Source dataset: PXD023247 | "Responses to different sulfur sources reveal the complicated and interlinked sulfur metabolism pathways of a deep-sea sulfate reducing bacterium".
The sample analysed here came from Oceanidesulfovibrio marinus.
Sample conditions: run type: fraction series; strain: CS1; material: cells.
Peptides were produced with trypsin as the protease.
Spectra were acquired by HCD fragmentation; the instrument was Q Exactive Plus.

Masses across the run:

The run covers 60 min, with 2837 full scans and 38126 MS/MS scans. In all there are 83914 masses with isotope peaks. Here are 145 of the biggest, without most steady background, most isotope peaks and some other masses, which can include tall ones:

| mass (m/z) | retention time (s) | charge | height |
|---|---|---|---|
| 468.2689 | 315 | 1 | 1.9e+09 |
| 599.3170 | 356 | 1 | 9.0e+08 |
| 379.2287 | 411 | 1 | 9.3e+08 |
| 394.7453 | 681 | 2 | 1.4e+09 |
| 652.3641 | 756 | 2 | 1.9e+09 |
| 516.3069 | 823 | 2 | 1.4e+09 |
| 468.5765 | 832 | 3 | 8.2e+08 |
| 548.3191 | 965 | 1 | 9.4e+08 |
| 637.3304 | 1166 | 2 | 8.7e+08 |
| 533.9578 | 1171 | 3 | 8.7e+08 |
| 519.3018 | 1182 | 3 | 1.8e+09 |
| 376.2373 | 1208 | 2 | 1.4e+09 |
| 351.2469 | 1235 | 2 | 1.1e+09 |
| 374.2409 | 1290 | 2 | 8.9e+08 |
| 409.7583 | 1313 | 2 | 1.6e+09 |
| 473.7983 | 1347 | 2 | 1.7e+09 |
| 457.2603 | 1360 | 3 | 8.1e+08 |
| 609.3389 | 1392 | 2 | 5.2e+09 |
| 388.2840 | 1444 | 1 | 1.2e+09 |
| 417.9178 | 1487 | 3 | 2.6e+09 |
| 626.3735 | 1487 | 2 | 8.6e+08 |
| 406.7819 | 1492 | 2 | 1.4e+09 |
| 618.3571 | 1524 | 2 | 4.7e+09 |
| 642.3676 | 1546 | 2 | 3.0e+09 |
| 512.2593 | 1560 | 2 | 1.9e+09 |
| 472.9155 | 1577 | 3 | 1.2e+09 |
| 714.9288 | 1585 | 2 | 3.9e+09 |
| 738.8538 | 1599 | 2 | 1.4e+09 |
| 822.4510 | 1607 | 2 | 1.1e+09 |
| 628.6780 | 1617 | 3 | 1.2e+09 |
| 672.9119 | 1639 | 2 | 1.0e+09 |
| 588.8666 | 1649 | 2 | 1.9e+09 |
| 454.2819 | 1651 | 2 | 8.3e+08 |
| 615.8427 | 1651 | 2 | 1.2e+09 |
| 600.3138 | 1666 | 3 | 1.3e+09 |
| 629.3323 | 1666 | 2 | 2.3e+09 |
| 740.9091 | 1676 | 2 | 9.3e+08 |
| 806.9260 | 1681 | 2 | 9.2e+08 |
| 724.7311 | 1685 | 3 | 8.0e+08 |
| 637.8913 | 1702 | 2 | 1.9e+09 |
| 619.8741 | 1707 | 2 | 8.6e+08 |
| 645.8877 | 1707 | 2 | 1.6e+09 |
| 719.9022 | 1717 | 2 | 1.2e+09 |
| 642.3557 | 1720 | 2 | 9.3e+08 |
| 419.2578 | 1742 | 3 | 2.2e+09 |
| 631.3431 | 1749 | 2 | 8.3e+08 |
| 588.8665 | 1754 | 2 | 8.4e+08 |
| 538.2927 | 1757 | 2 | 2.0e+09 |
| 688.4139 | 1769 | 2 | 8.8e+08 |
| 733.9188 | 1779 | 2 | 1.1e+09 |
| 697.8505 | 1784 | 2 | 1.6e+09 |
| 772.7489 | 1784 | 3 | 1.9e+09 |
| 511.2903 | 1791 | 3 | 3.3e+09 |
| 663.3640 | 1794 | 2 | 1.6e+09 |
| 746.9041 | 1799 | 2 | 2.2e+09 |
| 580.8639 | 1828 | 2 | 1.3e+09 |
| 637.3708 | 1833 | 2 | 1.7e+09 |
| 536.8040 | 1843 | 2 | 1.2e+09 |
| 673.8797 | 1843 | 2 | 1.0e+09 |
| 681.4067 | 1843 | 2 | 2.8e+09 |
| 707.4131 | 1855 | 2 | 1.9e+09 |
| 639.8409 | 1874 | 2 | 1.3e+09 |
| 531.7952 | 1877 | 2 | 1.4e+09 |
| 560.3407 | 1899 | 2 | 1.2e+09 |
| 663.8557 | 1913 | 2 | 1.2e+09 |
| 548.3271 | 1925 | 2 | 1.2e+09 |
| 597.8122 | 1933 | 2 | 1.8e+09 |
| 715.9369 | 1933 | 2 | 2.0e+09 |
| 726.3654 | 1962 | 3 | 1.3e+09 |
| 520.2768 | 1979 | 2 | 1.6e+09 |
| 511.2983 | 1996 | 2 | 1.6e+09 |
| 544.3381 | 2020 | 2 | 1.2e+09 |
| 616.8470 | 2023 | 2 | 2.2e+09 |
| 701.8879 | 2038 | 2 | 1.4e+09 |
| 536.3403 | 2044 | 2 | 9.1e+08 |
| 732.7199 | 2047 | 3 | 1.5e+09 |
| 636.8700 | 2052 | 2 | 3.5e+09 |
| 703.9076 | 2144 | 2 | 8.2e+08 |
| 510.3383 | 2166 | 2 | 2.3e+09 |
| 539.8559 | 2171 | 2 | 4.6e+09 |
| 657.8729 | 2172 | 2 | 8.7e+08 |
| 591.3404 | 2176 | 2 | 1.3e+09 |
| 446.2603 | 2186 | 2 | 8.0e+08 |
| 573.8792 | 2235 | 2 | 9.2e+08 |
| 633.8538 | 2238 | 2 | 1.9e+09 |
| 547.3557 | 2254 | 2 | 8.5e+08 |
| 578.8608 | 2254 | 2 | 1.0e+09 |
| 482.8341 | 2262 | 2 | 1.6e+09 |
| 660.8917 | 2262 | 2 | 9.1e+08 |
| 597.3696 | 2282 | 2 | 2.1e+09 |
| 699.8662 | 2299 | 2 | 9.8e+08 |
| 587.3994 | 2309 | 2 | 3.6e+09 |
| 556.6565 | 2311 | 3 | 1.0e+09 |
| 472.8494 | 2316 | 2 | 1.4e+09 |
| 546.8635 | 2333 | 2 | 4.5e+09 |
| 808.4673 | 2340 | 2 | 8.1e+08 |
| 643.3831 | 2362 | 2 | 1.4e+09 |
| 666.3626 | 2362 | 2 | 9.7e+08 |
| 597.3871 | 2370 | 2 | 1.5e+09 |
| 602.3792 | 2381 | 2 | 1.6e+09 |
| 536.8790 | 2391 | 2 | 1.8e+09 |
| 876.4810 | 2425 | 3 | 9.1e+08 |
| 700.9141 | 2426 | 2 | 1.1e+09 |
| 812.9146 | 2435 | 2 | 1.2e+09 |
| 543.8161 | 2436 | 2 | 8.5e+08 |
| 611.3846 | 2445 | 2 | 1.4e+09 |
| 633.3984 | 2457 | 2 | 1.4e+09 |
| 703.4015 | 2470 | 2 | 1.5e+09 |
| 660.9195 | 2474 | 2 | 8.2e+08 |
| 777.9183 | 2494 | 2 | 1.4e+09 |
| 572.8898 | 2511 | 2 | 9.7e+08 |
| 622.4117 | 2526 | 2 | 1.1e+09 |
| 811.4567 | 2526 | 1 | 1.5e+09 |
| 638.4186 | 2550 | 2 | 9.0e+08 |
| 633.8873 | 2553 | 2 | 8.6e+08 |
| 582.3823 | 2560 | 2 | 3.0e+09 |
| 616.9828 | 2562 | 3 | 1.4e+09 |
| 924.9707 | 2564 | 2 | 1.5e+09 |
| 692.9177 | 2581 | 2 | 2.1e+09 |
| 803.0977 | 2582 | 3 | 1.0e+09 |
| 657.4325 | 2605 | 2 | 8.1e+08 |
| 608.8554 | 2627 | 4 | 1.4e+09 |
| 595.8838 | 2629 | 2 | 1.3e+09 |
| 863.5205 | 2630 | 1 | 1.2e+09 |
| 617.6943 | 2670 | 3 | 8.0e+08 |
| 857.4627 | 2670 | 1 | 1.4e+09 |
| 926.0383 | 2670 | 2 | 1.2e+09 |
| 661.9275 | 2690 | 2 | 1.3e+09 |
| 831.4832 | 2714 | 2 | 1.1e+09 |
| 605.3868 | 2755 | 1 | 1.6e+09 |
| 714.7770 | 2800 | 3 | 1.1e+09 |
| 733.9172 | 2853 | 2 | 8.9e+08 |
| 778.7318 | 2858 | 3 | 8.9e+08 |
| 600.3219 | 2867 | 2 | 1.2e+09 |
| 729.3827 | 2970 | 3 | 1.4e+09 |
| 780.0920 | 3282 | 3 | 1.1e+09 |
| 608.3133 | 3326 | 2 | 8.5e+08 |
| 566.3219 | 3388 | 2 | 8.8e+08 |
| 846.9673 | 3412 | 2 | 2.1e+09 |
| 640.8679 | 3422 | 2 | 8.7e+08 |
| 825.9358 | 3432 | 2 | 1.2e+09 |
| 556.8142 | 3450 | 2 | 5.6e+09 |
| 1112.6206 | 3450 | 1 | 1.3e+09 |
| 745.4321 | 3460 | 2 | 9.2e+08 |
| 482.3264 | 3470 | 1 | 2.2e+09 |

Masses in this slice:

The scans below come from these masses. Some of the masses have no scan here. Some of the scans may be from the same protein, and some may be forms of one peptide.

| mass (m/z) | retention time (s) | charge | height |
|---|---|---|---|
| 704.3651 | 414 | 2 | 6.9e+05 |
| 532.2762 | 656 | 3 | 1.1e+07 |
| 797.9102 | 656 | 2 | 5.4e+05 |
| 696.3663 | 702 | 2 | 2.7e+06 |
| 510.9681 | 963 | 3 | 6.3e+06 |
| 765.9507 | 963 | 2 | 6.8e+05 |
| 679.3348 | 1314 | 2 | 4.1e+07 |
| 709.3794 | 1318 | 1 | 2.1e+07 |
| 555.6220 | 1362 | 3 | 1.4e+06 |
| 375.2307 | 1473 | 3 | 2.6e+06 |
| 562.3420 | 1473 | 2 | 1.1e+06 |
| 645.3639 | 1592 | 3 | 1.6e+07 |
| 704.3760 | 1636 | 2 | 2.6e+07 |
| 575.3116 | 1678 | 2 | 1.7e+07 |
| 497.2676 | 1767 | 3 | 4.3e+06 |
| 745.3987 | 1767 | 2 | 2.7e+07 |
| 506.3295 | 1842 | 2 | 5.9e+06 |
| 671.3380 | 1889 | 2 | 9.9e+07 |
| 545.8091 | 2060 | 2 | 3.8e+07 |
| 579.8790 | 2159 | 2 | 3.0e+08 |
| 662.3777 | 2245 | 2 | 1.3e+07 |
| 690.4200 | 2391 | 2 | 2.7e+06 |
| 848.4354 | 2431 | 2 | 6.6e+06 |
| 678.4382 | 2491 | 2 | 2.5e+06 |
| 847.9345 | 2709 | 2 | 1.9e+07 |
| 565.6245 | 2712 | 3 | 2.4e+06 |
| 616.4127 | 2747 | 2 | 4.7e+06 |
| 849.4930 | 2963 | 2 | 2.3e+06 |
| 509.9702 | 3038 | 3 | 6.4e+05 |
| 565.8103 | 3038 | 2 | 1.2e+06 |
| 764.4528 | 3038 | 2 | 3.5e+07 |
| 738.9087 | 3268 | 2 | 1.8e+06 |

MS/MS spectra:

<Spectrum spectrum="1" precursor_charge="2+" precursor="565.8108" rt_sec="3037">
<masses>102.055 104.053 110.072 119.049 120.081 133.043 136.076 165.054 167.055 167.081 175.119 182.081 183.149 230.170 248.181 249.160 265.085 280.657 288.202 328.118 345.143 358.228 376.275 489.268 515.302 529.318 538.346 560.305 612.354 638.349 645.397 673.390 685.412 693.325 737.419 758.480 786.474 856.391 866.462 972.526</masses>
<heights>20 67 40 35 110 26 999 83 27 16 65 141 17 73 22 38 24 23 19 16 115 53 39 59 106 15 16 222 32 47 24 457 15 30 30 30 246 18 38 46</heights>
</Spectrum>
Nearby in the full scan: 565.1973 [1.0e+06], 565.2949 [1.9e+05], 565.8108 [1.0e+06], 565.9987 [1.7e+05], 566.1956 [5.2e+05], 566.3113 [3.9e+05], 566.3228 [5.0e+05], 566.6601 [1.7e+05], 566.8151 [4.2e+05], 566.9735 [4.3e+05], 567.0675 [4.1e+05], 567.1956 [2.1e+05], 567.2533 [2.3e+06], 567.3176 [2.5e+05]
Proposed sequence: [+229.1629]-QMALLYY, 0.99
What each peak is:
ion	m/z
imm M	104.053
imm Y	136.076
y1	182.081
whole tag	230.170
y2	345.143
b1	358.228
b2	489.268
b3	560.305
a4	645.397
b4	673.390
a5	758.480
b5	786.474

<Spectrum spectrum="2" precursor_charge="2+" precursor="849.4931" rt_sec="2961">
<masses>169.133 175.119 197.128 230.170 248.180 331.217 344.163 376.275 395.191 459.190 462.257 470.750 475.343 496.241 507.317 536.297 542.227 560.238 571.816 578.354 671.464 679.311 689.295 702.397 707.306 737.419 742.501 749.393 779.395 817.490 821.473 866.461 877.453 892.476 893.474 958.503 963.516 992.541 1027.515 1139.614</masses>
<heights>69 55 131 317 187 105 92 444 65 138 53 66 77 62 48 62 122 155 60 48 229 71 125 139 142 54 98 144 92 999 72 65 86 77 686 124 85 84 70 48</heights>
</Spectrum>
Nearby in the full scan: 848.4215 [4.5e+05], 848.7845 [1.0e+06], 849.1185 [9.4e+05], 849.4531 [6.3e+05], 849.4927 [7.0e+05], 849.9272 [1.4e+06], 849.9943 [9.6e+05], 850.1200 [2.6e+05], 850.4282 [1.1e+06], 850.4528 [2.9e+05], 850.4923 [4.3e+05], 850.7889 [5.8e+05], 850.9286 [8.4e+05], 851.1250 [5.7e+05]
Proposed sequence: [+229.1629]-TMSM[+15.9949]FLAPVVK[+229.1629], 0.95
What each peak is:
ion	m/z
whole tag	230.170
b1	331.217
y1	376.275
b2	462.257
y2	475.343
y4	671.464
y5	742.501
b5-CH4SO	779.395
parent-CH4SO 2+	817.490
b6-CH4SO	892.476
b7-CH4SO	963.516
b7	1027.515

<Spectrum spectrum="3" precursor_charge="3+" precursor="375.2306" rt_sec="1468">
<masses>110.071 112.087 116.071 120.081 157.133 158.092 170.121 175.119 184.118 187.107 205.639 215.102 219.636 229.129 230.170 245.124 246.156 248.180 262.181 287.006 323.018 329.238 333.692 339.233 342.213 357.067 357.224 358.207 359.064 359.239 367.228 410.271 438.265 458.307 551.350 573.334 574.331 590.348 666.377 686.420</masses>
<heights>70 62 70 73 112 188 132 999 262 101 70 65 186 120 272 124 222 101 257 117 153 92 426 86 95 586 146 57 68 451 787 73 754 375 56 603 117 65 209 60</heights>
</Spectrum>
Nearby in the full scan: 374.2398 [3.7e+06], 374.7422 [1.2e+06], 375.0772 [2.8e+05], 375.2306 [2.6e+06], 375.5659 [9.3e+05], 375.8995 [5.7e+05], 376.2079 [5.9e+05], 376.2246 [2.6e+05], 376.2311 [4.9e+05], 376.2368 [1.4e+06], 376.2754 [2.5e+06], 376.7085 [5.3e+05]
Proposed sequence: [+229.1629]-HALDVLAR, 0.99
What each peak is:
ion	m/z
imm H	110.071
imm R-NH3	112.087
y1-NH3	158.092
y1	175.119
b1 2+	184.118
internal-DV-CO	187.107
internal-DV	215.102
b2 2+	219.636
y2-NH3	229.129
whole tag	230.170
y2	246.156
b4 2+	333.692
a1	339.233
y3-NH3	342.213
y3	359.239
b1	367.228
a2	410.271
b2	438.265
y4	458.307
b3	551.350
y5	573.334
b4	666.377
y6	686.420

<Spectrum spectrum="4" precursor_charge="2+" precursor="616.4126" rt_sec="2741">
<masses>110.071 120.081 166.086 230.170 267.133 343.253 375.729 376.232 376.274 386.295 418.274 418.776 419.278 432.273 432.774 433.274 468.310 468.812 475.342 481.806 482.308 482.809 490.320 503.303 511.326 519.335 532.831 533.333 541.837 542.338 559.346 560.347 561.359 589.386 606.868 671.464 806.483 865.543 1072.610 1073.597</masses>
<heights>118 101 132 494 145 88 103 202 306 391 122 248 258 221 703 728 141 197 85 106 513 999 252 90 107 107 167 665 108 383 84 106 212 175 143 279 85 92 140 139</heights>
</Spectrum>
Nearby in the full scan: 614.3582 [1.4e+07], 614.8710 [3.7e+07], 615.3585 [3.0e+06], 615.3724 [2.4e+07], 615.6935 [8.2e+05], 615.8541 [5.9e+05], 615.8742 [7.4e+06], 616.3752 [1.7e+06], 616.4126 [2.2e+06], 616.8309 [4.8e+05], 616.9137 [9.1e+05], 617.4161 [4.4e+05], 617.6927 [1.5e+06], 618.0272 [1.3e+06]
Compared with scan 2, the neutral mass is about 466.16 Da lighter. Shared peaks include scan 2's y1, y2 and y4. Moved by the same mass: scan 2's b7 to 561.359 (b3 here).
Proposed sequence: [+229.1629]-FLAPVVK[+229.1629], 0.50
What each peak is:
ion	m/z
imm F	120.081
whole tag	230.170
y1	376.274
y2	475.342
b2	490.320
b3	561.359
y4	671.464

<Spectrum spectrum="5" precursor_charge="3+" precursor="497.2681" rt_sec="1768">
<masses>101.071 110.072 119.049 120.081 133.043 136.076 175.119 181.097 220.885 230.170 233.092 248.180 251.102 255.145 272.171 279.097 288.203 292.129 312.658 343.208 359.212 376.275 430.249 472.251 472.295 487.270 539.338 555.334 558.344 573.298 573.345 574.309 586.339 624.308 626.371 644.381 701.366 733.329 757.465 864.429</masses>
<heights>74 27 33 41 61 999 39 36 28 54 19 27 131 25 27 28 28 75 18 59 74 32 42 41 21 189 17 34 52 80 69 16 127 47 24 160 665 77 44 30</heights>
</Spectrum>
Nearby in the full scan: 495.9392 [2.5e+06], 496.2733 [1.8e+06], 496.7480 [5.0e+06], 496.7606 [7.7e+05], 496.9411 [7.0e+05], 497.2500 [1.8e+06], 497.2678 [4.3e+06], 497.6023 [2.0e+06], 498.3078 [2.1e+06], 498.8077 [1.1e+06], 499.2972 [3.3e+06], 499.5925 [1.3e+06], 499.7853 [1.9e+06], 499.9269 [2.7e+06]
Proposed sequence: [+229.1629]-EITALC[+57.0215]TEAPR, 0.99
What each peak is:
ion	m/z
imm C(cam)	133.043
y1	175.119
whole tag	230.170
y2-NH3	255.145
y2	272.171
y3	343.208
b1	359.212
y4	472.251
b2	472.295
b3-H2O	555.334
y5	573.298
b3	573.345
b4-H2O	626.371
b4	644.381
y6	733.329
b5	757.465

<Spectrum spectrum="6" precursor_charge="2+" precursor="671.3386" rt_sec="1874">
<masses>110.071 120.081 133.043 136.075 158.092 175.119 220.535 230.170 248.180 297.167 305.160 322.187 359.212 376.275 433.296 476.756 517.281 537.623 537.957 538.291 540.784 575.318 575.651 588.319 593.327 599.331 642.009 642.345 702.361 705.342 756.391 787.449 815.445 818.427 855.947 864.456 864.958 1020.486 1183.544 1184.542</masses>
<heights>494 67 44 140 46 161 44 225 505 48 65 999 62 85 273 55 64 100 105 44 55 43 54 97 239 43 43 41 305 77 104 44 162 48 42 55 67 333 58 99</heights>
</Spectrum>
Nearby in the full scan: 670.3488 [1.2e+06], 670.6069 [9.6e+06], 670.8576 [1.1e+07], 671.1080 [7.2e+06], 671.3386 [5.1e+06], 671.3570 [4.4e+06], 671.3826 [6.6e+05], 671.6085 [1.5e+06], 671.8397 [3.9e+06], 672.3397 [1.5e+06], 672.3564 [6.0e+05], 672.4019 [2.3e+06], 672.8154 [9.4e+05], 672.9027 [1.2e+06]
Proposed sequence: [+229.1629]-ETMNISDFR, 0.99
What each peak is:
ion	m/z
imm F	120.081
y1-NH3	158.092
y1	175.119
whole tag	230.170
y2-NH3	305.160
y2	322.187
b1	359.212
b4	705.342
b5	818.427
b7	1020.486

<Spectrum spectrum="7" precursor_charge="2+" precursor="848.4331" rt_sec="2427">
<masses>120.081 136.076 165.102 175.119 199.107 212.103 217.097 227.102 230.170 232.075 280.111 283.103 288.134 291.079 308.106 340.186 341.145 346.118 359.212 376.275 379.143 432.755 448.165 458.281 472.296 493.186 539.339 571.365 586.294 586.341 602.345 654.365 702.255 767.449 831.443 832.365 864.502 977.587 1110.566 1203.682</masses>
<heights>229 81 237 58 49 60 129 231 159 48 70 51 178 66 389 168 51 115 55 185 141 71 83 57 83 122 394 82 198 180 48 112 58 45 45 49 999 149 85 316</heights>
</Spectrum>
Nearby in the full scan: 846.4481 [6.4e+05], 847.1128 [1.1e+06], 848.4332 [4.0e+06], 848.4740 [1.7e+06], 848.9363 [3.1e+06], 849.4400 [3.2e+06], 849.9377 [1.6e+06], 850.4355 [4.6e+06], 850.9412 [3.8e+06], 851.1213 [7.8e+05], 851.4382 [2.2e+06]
Proposed sequence: FC[+57.0215]ANPELPLDYK[+229.1629], 0.99
What each peak is:
ion	m/z
imm F	120.081
imm Y	136.076
internal-PE-CO	199.107
internal-NP	212.103
internal-PE	227.102
whole tag	230.170
internal-C[+57.0215]A	232.075
a2	280.111
b2	308.106
internal-PEL	340.186
internal-NPE	341.145
internal-C[+57.0215]AN	346.118
y1	376.275
b3	379.143
b4	493.186
y2	539.339
y8 2+	602.345
y3	654.365
b6-NH3	702.255
y4	767.449
b7	832.365
y5	864.502
y6	977.587
y8	1203.682

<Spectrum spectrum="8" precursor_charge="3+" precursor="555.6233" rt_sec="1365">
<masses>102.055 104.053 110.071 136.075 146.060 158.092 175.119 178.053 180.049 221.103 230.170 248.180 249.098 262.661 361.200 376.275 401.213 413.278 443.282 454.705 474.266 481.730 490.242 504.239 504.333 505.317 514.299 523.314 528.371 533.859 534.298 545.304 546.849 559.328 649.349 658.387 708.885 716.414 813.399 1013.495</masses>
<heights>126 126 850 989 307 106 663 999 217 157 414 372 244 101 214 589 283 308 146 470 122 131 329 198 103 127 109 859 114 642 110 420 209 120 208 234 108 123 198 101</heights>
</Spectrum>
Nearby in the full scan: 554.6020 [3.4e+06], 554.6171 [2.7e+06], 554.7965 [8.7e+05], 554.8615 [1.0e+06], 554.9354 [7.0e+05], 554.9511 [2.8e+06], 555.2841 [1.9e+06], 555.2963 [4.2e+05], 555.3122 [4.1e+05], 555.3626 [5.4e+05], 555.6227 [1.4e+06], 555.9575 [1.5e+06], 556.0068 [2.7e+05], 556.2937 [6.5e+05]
Proposed sequence: [+229.1629]-AAYNYAEHLPER at M+2, 0.50
What each peak is:
ion	m/z
imm E	102.055
imm H	110.071
imm Y	136.075
y1-NH3	158.092
y1	175.119
whole tag	230.170
y3	401.213
y4	514.299
b4	649.349

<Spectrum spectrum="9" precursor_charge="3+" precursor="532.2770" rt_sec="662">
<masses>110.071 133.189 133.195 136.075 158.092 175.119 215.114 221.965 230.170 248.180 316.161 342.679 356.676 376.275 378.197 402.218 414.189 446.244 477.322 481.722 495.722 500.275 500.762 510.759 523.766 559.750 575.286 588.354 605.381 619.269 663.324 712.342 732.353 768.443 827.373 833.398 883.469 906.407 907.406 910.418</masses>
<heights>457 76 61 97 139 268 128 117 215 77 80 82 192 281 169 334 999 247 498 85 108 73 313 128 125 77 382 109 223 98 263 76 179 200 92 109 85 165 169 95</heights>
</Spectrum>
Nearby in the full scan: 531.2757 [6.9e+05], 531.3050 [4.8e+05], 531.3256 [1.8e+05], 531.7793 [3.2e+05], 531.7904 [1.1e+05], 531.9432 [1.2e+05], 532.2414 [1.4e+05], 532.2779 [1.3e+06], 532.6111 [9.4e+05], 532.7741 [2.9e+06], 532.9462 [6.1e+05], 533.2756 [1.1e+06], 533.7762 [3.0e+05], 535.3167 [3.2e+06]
Proposed sequence: [+229.1629]-TDEHDYQTK[+229.1629], 0.99
What each peak is:
ion	m/z
imm H	110.071
imm Y	136.075
whole tag	230.170
b4 2+	356.676
y1	376.275
b5 2+	414.189
b2	446.244
y2	477.322
b6 2+	495.722
b7 2+	559.750
b3	575.286
y3-NH3	588.354
y3	605.381
b4	712.342
y4	768.443
b5	827.373
y5	883.469

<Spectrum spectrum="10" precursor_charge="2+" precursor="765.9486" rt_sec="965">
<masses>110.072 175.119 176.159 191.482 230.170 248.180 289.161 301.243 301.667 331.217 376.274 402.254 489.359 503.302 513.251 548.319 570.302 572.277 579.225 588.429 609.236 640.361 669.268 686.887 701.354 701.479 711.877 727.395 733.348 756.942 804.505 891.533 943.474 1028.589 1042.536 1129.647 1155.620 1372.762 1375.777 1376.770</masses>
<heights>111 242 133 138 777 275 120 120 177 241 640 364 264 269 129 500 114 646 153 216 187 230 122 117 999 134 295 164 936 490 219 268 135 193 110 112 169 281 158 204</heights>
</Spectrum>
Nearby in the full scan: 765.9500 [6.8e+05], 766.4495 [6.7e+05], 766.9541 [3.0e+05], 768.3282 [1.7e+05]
Proposed sequence: [+229.1629]-TATHSSEVLK[+229.1629], 0.99
What each peak is:
ion	m/z
imm H	110.072
whole tag	230.170
b1	331.217
y1	376.274
b2	402.254
y2	489.359
b3	503.302
y3	588.429
b4	640.361
b5	727.395
parent-H2O 2+	756.942
y5	804.505
y6	891.533
b7	943.474
y7	1028.589
b8	1042.536
y8	1129.647
b9	1155.620

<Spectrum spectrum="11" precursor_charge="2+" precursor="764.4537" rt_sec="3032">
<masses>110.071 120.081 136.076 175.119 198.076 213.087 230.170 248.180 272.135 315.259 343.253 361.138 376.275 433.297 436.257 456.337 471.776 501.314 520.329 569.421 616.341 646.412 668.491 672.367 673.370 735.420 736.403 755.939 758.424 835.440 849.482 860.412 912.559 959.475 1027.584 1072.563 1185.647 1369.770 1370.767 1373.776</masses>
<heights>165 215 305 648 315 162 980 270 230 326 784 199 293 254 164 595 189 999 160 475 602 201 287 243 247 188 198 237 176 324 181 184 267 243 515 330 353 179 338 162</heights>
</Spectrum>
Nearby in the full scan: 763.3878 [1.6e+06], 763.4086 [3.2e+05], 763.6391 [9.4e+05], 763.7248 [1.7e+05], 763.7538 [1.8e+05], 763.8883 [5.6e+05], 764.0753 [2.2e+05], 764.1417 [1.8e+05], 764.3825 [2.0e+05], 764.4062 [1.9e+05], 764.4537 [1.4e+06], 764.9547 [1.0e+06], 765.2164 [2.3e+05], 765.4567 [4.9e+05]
Proposed sequence: [+229.1629]-LLLVEDDLVNR, 0.99
What each peak is:
ion	m/z
y1	175.119
whole tag	230.170
y2-NH3	272.135
a1	315.259
b1	343.253
b2	456.337
y4	501.314
b3	569.421
y5	616.341
b4	668.491
parent-NH3 2+	755.939
y7	860.412
b6	912.559
y8	959.475
b7	1027.584
y9	1072.563
y10	1185.647

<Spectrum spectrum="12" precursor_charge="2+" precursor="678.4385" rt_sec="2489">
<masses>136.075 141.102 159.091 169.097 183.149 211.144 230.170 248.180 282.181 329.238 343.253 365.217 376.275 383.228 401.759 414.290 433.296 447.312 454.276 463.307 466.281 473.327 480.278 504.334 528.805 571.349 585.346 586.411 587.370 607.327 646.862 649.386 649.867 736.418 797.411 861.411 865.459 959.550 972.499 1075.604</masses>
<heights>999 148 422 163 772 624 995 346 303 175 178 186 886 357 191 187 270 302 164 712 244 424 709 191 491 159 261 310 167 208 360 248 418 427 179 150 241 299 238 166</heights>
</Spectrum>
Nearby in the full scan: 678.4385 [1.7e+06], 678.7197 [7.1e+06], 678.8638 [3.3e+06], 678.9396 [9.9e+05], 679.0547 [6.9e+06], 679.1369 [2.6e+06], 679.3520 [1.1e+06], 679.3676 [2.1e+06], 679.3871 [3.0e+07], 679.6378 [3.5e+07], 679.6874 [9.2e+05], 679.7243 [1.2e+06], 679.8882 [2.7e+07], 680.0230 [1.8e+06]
Proposed sequence: [+229.1629]-IAIADGIPK[+229.1629], 0.90
What each peak is:
ion	m/z
whole tag	230.170
b1	343.253
y1	376.275
b2	414.290
y2	473.327
y3	586.411
Further peaks fit a co-eluting peptide: [+229.1629]-RYPAIEPLESWSK[+229.1629], 3+, precursor 678.72. Ions: y2 463.307, y3 649.386, y4 736.418, y5 865.459, b6 959.550

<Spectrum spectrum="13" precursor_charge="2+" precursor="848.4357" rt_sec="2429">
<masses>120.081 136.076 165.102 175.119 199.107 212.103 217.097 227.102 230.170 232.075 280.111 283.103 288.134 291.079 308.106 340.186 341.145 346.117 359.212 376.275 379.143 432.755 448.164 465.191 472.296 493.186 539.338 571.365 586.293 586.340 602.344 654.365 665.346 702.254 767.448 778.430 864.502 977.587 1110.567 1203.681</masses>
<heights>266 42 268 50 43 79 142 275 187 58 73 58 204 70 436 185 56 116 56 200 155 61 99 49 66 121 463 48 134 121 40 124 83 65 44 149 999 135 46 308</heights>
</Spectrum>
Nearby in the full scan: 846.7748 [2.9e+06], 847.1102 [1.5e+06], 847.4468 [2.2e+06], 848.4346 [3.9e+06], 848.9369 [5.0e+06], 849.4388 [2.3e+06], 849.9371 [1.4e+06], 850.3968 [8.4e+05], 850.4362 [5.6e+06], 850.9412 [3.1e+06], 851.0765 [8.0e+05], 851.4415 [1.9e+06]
Same precursor as scan 7 and at about the same time. Shared peaks include that scan's y1, y2, y3, y4, y5, y6, y8 and y8 2+.
Proposed sequence: FC[+57.0215]ANPELPLDYK[+229.1629], 0.99
What each peak is:
ion	m/z
imm F	120.081
imm Y	136.076
internal-PE-CO	199.107
internal-NP	212.103
internal-PE	227.102
whole tag	230.170
internal-C[+57.0215]A	232.075
a2	280.111
b2	308.106
internal-PEL	340.186
internal-NPE	341.145
internal-C[+57.0215]AN	346.117
y1	376.275
b3	379.143
a4	465.191
b4	493.186
y2	539.338
y8 2+	602.344
y3	654.365
internal-PELPLD	665.346
b6-NH3	702.254
y4	767.448
y5	864.502
y6	977.587
y8	1203.681

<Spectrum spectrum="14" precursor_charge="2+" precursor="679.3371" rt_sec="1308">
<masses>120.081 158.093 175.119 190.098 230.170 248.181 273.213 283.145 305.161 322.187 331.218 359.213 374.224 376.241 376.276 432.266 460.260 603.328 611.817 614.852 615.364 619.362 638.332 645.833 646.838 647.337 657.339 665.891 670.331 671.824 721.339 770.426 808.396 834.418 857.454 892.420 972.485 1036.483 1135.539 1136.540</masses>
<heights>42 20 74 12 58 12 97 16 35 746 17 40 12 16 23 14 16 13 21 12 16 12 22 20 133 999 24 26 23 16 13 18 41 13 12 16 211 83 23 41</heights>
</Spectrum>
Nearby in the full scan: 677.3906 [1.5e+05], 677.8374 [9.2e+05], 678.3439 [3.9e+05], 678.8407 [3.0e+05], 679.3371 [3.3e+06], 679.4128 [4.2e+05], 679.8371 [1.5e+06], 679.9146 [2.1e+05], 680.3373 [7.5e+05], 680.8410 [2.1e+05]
Compared with scan 6, this peptide measures about 16.00 Da heavier. The peaks in common include that scan's b1, y1 and y2. Shifted by that mass: scan 6's b4 to 721.339, b5 to 834.418, b7 to 1036.483.
Proposed sequence: [+229.1629]-ETM[+15.9949]NISDFR, 0.99
What each peak is:
ion	m/z
imm F	120.081
y1-NH3	158.093
y1	175.119
whole tag	230.170
y2-NH3	305.161
y2	322.187
a1	331.218
b1	359.213
a2	432.266
b2	460.260
parent-CH4SO 2+	647.337
b4-CH4SO	657.339
parent-H2O 2+	670.331
b4	721.339
b5-CH4SO	770.426
b5	834.418
b6-CH4SO	857.454
b7-CH4SO	972.485
b7	1036.483

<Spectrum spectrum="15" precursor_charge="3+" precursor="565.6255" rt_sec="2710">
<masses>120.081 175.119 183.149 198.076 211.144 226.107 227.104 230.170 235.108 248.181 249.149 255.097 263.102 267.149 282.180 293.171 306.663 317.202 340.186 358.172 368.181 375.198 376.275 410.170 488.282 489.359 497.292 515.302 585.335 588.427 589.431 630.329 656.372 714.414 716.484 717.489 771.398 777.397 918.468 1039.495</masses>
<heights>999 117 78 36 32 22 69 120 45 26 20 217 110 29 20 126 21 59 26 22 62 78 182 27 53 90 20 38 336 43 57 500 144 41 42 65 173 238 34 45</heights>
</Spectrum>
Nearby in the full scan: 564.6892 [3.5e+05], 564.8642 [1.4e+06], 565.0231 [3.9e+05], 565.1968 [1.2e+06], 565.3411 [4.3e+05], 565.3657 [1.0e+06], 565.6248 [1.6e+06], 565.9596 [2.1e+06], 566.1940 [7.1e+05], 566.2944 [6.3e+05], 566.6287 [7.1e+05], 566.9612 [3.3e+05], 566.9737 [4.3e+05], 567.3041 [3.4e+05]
Proposed sequence: [+229.1629]-SPTDFFDAPIAER, 0.99
What each peak is:
ion	m/z
imm F	120.081
y1	175.119
internal-PI-CO	183.149
internal-PI	211.144
whole tag	230.170
internal-DF-CO	235.108
internal-DF	263.102
internal-API	282.180
y5 2+	293.171
b1	317.202
y3-NH3	358.172
y3	375.198
internal-DFF	410.170
y4	488.282
b3-H2O	497.292
b3	515.302
y5	585.335
b4	630.329
y6	656.372
y7	771.398
b5	777.397
y8	918.468
b7	1039.495

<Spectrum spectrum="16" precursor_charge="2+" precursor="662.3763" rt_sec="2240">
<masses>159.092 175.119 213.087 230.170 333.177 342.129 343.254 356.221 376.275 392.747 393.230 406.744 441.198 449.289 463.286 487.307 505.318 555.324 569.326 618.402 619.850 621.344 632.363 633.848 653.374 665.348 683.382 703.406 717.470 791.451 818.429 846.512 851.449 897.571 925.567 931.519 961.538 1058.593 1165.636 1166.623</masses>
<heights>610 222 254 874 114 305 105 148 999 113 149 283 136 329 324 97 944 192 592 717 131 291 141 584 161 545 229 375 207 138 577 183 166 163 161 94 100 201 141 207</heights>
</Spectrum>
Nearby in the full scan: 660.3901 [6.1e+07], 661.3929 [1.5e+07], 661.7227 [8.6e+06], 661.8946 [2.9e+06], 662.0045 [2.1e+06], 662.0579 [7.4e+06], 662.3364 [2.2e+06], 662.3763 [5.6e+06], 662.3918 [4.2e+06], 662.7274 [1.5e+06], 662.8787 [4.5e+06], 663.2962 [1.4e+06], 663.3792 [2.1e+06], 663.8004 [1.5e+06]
Proposed sequence: [+229.1629]-YLDVALASSR, 0.99
What each peak is:
ion	m/z
y1	175.119
whole tag	230.170
b1	393.230
b3	621.344
parent-H2O 2+	653.374
y7	703.406
b5	791.451
y8	818.429
y9	931.519
Further peaks fit a co-eluting peptide: [+229.1629]-RVPETLPDEVLEK[+229.1629], 3+, precursor 661.72. Ions: y1 376.275, y2 505.318, y3 618.402, y4 717.470, y5 846.512, b6 925.567, y6 961.538, y7 1058.593

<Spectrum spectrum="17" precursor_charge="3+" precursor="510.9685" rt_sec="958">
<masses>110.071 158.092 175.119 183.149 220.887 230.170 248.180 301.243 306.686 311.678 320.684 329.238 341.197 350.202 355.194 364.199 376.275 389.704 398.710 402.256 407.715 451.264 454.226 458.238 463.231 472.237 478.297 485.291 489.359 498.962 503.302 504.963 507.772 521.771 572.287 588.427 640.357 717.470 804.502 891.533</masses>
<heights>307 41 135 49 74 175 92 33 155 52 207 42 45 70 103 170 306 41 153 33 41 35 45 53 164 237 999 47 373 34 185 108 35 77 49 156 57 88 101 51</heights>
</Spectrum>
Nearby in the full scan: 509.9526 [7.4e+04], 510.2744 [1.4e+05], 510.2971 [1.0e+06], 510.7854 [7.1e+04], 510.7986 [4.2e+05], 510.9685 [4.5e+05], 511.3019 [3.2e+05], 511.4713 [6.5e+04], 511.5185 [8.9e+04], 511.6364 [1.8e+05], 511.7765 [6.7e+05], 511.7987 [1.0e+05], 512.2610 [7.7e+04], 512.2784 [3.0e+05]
Same neutral mass as scan 10, in a different charge state and at about the same time. Recurring here: that scan's b2, b3, b4, y1, y2, y3, y5 and y6.
Proposed sequence: [+229.1629]-TATHSSEVLK[+229.1629], 0.99
What each peak is:
ion	m/z
imm H	110.071
whole tag	230.170
b4-H2O 2+	311.678
b4 2+	320.684
b5-H2O 2+	355.194
b5 2+	364.199
y1	376.275
b6-H2O 2+	398.710
b2	402.256
b6 2+	407.715
b7-H2O 2+	463.231
b7 2+	472.237
b3-H2O	485.291
y2	489.359
b3	503.302
parent-H2O 3+	504.963
b8 2+	521.771
y3	588.427
b4	640.357
y4	717.470
y5	804.502
y6	891.533

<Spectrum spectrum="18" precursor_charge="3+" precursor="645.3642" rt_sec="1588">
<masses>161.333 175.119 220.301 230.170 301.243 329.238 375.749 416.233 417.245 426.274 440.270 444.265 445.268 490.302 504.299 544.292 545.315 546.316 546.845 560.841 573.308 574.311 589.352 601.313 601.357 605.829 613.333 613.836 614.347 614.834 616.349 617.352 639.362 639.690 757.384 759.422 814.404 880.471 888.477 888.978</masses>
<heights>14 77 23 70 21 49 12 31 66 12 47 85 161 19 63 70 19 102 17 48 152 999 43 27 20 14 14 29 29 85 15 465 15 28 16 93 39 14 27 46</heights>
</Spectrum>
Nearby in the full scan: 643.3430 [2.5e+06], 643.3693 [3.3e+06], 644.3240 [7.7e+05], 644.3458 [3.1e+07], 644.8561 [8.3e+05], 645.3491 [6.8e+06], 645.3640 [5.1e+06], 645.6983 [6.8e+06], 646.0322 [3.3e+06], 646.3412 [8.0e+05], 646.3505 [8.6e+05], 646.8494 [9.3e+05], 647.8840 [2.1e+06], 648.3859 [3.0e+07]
Proposed sequence: [+229.1629]-K[+229.1629]YEQLGPQDIER, 0.99
What each peak is:
ion	m/z
y1	175.119
whole tag	230.170
b2 2+	375.749
y3	417.245
b3 2+	440.270
b4 2+	504.299
b5 2+	560.841
b6 2+	589.352
parent-H2O 3+	639.362
parent-NH3 3+	639.690
y6	757.384
b9 2+	759.422
y7	814.404

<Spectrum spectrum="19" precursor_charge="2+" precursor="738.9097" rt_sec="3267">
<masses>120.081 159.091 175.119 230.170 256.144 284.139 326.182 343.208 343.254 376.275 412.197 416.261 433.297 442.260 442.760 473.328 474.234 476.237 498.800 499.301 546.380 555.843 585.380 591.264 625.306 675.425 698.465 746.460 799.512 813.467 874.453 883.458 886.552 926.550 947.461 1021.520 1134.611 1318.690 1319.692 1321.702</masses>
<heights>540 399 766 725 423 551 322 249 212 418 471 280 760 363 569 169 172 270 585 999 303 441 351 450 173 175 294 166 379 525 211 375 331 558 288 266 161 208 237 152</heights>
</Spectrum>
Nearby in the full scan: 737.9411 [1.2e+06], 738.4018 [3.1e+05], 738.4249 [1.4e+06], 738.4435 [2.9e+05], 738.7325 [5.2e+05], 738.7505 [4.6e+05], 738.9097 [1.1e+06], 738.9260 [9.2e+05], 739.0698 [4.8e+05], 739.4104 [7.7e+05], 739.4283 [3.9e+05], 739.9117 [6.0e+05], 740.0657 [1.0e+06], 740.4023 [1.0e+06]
Proposed sequence: [+229.1629]-MDDVLAFIPAR, 0.99
What each peak is:
ion	m/z
imm F	120.081
y1	175.119
whole tag	230.170
y3-NH3	326.182
y3	343.208
b2	476.237
b3	591.264
b6	874.453
y8	886.552
b7	1021.520
b8	1134.611
Further peaks fit a co-eluting peptide: [+229.1629]-LIEITPSPWPGM[+15.9949]TQELR, 3+, precursor 738.40. Ions: b3 585.380, b4 698.465, b5 799.512, y8 947.461

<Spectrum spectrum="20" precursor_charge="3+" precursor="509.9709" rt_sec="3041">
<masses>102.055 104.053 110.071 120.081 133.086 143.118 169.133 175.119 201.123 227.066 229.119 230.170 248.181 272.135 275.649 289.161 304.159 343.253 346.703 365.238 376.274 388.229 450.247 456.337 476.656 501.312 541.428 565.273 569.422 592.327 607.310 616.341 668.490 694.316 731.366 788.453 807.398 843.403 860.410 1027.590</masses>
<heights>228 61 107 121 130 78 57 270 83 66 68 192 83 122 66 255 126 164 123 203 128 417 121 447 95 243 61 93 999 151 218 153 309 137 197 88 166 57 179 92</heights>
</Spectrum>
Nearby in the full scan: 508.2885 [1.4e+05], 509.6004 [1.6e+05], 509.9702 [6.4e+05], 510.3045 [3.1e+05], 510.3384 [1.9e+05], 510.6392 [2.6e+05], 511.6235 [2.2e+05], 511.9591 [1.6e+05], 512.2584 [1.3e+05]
The same neutral mass as scan 11, in a different charge state and at about the same time. Shared peaks include scan 11's b2, b3, b4, b7, y1, y4, y5 and y7.
Proposed sequence: [+229.1629]-LLLVEDDLVNR, 0.99
What each peak is:
ion	m/z
imm E	102.055
y1	175.119
internal-VE-CO	201.123
internal-VE	229.119
whole tag	230.170
y2-NH3	272.135
y2	289.161
b1	343.253
y3	388.229
b2	456.337
y4	501.312
a3	541.428
b3	569.422
y5	616.341
b4	668.490
y6	731.366
y7	860.410
b7	1027.590

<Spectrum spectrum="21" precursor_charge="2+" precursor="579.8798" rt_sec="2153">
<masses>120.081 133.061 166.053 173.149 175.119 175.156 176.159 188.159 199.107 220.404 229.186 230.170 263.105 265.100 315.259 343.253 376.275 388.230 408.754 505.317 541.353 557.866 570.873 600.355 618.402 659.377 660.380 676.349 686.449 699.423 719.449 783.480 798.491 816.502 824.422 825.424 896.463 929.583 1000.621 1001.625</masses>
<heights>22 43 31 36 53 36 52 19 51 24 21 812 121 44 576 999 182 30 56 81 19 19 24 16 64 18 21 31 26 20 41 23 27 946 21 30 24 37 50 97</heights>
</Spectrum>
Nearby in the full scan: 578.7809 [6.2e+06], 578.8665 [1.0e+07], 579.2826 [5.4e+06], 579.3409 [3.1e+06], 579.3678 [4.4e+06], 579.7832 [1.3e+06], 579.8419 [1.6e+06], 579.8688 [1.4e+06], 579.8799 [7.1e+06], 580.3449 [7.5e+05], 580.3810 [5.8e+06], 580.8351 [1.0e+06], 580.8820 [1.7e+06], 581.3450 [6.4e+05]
Proposed sequence: not identified

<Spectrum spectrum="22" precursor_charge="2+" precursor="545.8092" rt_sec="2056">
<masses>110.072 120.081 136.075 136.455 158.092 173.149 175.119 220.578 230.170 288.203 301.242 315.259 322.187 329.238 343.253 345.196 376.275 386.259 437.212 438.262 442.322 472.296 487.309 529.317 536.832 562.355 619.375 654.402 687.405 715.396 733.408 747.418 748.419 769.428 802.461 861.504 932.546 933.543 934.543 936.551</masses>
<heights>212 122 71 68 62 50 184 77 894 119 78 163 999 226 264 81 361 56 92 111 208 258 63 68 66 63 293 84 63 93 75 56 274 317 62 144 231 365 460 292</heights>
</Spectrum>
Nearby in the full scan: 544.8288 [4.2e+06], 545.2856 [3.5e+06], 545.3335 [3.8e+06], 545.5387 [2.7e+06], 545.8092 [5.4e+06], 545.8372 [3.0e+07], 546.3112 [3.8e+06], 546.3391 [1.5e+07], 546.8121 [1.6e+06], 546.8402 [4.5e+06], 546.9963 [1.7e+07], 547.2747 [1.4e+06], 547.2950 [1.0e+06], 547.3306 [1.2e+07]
Proposed sequence: [+229.1629]-VLPDDFR, 0.98
What each peak is:
ion	m/z
imm F	120.081
y1-NH3	158.092
y1	175.119
whole tag	230.170
a1	301.242
y2	322.187
b1	329.238
y3	437.212
b2	442.322
b4	654.402
b5	769.428

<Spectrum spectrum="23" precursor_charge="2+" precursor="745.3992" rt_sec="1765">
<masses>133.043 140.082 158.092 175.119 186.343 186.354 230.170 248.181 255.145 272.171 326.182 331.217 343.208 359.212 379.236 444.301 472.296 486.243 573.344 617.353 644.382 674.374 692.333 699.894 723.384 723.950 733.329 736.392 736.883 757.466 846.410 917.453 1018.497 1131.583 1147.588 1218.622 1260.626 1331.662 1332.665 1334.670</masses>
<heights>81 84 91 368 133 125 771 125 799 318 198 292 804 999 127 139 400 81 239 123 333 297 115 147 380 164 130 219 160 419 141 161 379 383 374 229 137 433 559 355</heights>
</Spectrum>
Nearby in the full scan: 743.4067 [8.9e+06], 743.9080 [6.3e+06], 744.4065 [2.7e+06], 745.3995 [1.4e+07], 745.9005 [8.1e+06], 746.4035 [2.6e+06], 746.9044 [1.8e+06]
Same neutral mass as scan 5, at another charge and at about the same time. The peaks in common include scan 5's b2, b3, b4, b5, y1, y2, y3 and y6.
Proposed sequence: [+229.1629]-EITALC[+57.0215]TEAPR, 0.99
What each peak is:
ion	m/z
imm C(cam)	133.043
y1-NH3	158.092
y1	175.119
whole tag	230.170
y2-NH3	255.145
y2	272.171
y3-NH3	326.182
a1	331.217
y3	343.208
b1	359.212
a2	444.301
b2	472.296
b3	573.344
b4	644.382
y6	733.329
parent-H2O 2+	736.392
parent-NH3 2+	736.883
b5	757.466
y7	846.410
y8	917.453
y9	1018.497
y10	1131.583
b8	1147.588
b9	1218.622

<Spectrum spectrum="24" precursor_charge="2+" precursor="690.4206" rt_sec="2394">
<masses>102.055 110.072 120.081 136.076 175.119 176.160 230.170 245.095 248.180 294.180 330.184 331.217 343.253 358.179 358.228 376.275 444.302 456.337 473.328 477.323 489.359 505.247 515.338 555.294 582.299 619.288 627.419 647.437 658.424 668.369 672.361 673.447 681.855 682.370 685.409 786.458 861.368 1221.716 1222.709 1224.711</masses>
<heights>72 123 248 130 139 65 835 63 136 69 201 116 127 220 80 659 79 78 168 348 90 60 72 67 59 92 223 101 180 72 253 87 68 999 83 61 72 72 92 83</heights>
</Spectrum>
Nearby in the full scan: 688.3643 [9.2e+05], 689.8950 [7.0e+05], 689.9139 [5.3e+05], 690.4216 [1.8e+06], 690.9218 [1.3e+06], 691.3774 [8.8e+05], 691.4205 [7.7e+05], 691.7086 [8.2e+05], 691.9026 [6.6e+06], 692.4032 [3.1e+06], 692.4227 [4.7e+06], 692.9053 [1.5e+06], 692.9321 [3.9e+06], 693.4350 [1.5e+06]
Proposed sequence: [+229.1629]-TLAASW[+31.9898]LK[+229.1629], 0.40
What each peak is:
ion	m/z
whole tag	230.170
b1	331.217
y1	376.275
b2	444.302
y2	489.359
b3	515.338

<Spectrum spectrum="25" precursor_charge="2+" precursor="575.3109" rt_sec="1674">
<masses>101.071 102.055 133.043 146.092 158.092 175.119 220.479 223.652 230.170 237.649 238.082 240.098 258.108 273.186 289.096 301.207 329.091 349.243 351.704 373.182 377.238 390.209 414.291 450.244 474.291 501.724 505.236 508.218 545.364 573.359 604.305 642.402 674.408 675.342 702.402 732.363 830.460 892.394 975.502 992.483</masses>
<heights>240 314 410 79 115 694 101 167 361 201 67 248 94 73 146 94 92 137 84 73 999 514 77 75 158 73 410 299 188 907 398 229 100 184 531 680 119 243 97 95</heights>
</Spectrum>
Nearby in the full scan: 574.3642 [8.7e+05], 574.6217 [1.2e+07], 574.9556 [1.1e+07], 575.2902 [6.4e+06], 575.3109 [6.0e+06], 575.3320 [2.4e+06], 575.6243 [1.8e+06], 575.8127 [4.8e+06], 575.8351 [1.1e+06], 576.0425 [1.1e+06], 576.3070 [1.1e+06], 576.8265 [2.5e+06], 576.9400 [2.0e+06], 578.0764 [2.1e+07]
Proposed sequence: [+229.1629]-AIIDSMDR, 0.98
What each peak is:
ion	m/z
y1-NH3	158.092
y1	175.119
whole tag	230.170
b1	301.207
b2	414.291
y4	508.218
b4	642.402
b7	975.502
Further peaks fit a co-eluting peptide: [+229.1629]-FPVEQC[+57.0215]GAVDNTR, 3+, precursor 574.62. Ions: y3 390.209, b2 474.291, y4 505.236, b3 573.359, y5 604.305, y6 675.342, b4 702.402, y7 732.363, b5 830.460, y8 892.394

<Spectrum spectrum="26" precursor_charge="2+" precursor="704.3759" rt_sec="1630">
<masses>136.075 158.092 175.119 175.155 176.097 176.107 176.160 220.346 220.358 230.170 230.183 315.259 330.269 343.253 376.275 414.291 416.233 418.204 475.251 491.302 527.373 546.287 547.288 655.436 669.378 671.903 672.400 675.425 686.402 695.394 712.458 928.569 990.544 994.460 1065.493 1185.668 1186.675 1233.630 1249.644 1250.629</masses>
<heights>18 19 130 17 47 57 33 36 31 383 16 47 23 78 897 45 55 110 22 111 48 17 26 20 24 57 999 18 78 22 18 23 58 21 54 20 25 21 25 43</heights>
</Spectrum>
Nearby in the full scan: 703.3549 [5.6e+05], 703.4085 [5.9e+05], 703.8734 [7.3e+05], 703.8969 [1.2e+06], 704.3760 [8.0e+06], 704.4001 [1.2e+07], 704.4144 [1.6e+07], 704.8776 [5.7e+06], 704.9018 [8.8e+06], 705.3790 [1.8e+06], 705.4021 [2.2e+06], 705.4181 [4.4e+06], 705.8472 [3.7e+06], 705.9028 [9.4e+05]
Proposed sequence: [+229.1629]-IAIQGYDQDR, 0.99
What each peak is:
ion	m/z
imm Y	136.075
y1-NH3	158.092
y1	175.119
whole tag	230.170
a1	315.259
b1	343.253
b2	414.291
y3	418.204
b3	527.373
b4	655.436
b5	712.458
b7	990.544
y8	994.460
y9	1065.493
b9	1233.630

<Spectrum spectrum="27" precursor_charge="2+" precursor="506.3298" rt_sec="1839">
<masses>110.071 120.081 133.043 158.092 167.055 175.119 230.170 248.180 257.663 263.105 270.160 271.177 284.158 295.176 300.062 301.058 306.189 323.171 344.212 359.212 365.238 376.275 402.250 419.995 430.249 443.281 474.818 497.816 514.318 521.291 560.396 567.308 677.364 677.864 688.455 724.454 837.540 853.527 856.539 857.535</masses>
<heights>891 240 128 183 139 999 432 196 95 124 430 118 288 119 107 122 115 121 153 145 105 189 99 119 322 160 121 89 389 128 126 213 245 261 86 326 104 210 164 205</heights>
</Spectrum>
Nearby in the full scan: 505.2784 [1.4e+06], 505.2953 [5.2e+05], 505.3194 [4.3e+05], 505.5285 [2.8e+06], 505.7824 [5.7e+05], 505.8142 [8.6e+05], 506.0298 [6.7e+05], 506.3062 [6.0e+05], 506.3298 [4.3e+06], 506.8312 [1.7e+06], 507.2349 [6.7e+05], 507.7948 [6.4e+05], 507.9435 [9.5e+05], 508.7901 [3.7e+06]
Proposed sequence: [+229.1629]-NVAPLLR, 0.98
What each peak is:
ion	m/z
y1-NH3	158.092
y1	175.119
whole tag	230.170
y2-NH3	271.177
b1	344.212
b2	443.281
parent-NH3 2+	497.816
b3	514.318
b5	724.454
b6	837.540

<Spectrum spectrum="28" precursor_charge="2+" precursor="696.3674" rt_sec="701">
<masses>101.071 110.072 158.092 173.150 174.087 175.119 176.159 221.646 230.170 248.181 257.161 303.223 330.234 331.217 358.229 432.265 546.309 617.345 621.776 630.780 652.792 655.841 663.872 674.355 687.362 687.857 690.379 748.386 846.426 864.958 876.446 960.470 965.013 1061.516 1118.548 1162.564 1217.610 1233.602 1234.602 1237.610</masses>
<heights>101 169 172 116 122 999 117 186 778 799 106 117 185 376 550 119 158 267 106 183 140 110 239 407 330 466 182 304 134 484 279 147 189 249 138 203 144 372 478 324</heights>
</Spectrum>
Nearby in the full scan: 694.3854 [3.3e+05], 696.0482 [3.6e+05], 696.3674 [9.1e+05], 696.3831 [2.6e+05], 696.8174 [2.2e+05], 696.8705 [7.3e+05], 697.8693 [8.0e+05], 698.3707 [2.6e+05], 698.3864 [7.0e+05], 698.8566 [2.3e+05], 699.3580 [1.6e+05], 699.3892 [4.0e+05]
Proposed sequence: [+229.1629]-TTNAMQQNVR, 0.99
What each peak is:
ion	m/z
imm Q	101.071
y1-NH3	158.092
y1	175.119
whole tag	230.170
y2-NH3	257.161
a1	303.223
b1	331.217
b2	432.265
b3	546.309
b4	617.345
parent-H2O 2+	687.362
parent-NH3 2+	687.857
b5	748.386
y7	846.426
b6	876.446
y8	960.470
y9	1061.516
b8	1118.548
b9	1217.610

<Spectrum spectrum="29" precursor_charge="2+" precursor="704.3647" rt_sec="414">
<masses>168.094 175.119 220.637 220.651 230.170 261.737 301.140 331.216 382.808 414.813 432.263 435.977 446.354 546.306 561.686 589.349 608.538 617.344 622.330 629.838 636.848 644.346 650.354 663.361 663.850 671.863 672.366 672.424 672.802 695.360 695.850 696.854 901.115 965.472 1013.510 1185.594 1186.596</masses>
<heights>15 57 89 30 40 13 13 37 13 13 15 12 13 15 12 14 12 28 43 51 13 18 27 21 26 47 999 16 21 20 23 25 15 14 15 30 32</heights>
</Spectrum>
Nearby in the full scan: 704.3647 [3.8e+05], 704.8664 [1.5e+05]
Compared with scan 28, the neutral mass is about 15.99 Da heavier. Recurring here: that scan's b1, b2, b3, b4 and y1.
Proposed sequence: [+229.1629]-TTNAM[+15.9949]QQNVR, 0.90
What each peak is:
ion	m/z
y1	175.119
whole tag	230.170
b1	331.216
b2	432.263
b3	546.306
a4	589.349
b4	617.344
y5	644.346
parent-CH4SO 2+	672.366
parent-H2O 2+	695.360
parent-NH3 2+	695.850
y9-CH4SO	1013.510

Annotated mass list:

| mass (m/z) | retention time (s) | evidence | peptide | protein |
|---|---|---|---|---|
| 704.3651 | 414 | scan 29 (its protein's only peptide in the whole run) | [+229.1629]-TTNAM[+15.9949]QQNVR | Fused response regulator/phosphatase (A0ABX6NE20) (rests on one peptide) |
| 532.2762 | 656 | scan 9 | [+229.1629]-TDEHDYQTK[+229.1629] | infC |
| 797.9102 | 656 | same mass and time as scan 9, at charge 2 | [+229.1629]-TDEHDYQTK[+229.1629] | infC |
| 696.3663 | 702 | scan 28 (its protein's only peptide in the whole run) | [+229.1629]-TTNAMQQNVR | Fused response regulator/phosphatase (A0ABX6NE20) (rests on one peptide) |
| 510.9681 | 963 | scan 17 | [+229.1629]-TATHSSEVLK[+229.1629] | rpsR |
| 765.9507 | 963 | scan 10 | [+229.1629]-TATHSSEVLK[+229.1629] | rpsR |
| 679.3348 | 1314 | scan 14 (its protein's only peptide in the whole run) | [+229.1629]-ETM[+15.9949]NISDFR | Cysteine rich repeat-containing protein (A0A6P1ZHM9) (rests on one peptide) |
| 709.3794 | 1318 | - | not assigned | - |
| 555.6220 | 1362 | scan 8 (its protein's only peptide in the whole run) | [+229.1629]-AAYNYAEHLPER at M+2 (only a guess) | DUF4102 domain-containing protein (A0ABX6NI87), if the peptide is right (rests on one peptide) |
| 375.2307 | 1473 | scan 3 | [+229.1629]-HALDVLAR | histidine kinase (A0ABX6NLE9) |
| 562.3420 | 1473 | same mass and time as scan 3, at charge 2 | [+229.1629]-HALDVLAR | histidine kinase (A0ABX6NLE9) |
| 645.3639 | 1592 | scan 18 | [+229.1629]-K[+229.1629]YEQLGPQDIER | Glycosyltransferase (A0ABX6NGQ2) |
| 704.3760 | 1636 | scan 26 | [+229.1629]-IAIQGYDQDR | histidine kinase (A0ABX6NLE9) |
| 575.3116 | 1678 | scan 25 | [+229.1629]-AIIDSMDR | histidine kinase (A0ABX6NLE9) |
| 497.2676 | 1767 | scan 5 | [+229.1629]-EITALC[+57.0215]TEAPR | Glycosyltransferase (A0ABX6NGQ2) |
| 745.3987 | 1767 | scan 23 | [+229.1629]-EITALC[+57.0215]TEAPR | Glycosyltransferase (A0ABX6NGQ2) |
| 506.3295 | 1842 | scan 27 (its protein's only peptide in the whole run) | [+229.1629]-NVAPLLR | DUF4102 domain-containing protein (A0ABX6NI87) (rests on one peptide) |
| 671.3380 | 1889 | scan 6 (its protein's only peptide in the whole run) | [+229.1629]-ETMNISDFR | Cysteine rich repeat-containing protein (A0A6P1ZHM9) (rests on one peptide) |
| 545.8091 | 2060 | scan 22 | [+229.1629]-VLPDDFR | Glycosyltransferase (A0ABX6NGQ2) |
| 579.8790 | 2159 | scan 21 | not assigned | - |
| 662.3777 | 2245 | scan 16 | [+229.1629]-YLDVALASSR | histidine kinase (A0ABX6NLE9) |
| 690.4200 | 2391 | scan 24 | [+229.1629]-TLAASW[+31.9898]LK[+229.1629] (only a guess) | Glycosyltransferase (A0ABX6NGQ2), if the peptide is right |
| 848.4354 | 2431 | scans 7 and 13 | FC[+57.0215]ANPELPLDYK[+229.1629] | rpsR |
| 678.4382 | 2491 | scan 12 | [+229.1629]-IAIADGIPK[+229.1629] | histidine kinase (A0ABX6NLE9) |
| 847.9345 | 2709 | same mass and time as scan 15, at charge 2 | [+229.1629]-SPTDFFDAPIAER | histidine kinase (A0ABX6NLE9) |
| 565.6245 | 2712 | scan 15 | [+229.1629]-SPTDFFDAPIAER | histidine kinase (A0ABX6NLE9) |
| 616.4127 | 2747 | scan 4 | [+229.1629]-FLAPVVK[+229.1629] (uncertain) | infC, if the peptide is right |
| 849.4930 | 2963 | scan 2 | [+229.1629]-TMSM[+15.9949]FLAPVVK[+229.1629] | infC |
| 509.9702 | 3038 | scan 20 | [+229.1629]-LLLVEDDLVNR | histidine kinase (A0ABX6NLE9) |
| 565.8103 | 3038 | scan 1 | [+229.1629]-QMALLYY | rpsR |
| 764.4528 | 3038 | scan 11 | [+229.1629]-LLLVEDDLVNR | histidine kinase (A0ABX6NLE9) |
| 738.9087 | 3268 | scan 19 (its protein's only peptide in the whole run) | [+229.1629]-MDDVLAFIPAR | cobD (rests on one peptide) |

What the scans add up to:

- Scans 1, 7, 10, 13 and 17: 3 peptides of Small ribosomal subunit protein bS18 (rpsR, A0A6P1ZH81). These scans cover residues 16-27 and 67-83 of its 87 residues.
- Scans 2 and 9: 2 peptides of Translation initiation factor IF-3 (infC, A0A6P1ZKN5). These scans cover residues 98-106 and 164-174 of its 176 residues. Scan 4 may belong here too.
- Scans 3, 11, 12, 15, 16, 20, 25 and 26: 7 peptides of histidine kinase (E8L03_20030, A0ABX6NLE9). These scans cover residues 205-217, 415-432, 585-594, 647-655, 797-807 and 829-836 of its 919 residues.
- Scans 5, 18, 22 and 23: 3 peptides of Glycosyltransferase (E8L03_13075, A0ABX6NGQ2). These scans cover residues 467-473, 475-485 and 900-911 of its 950 residues. Scan 24 may belong here too.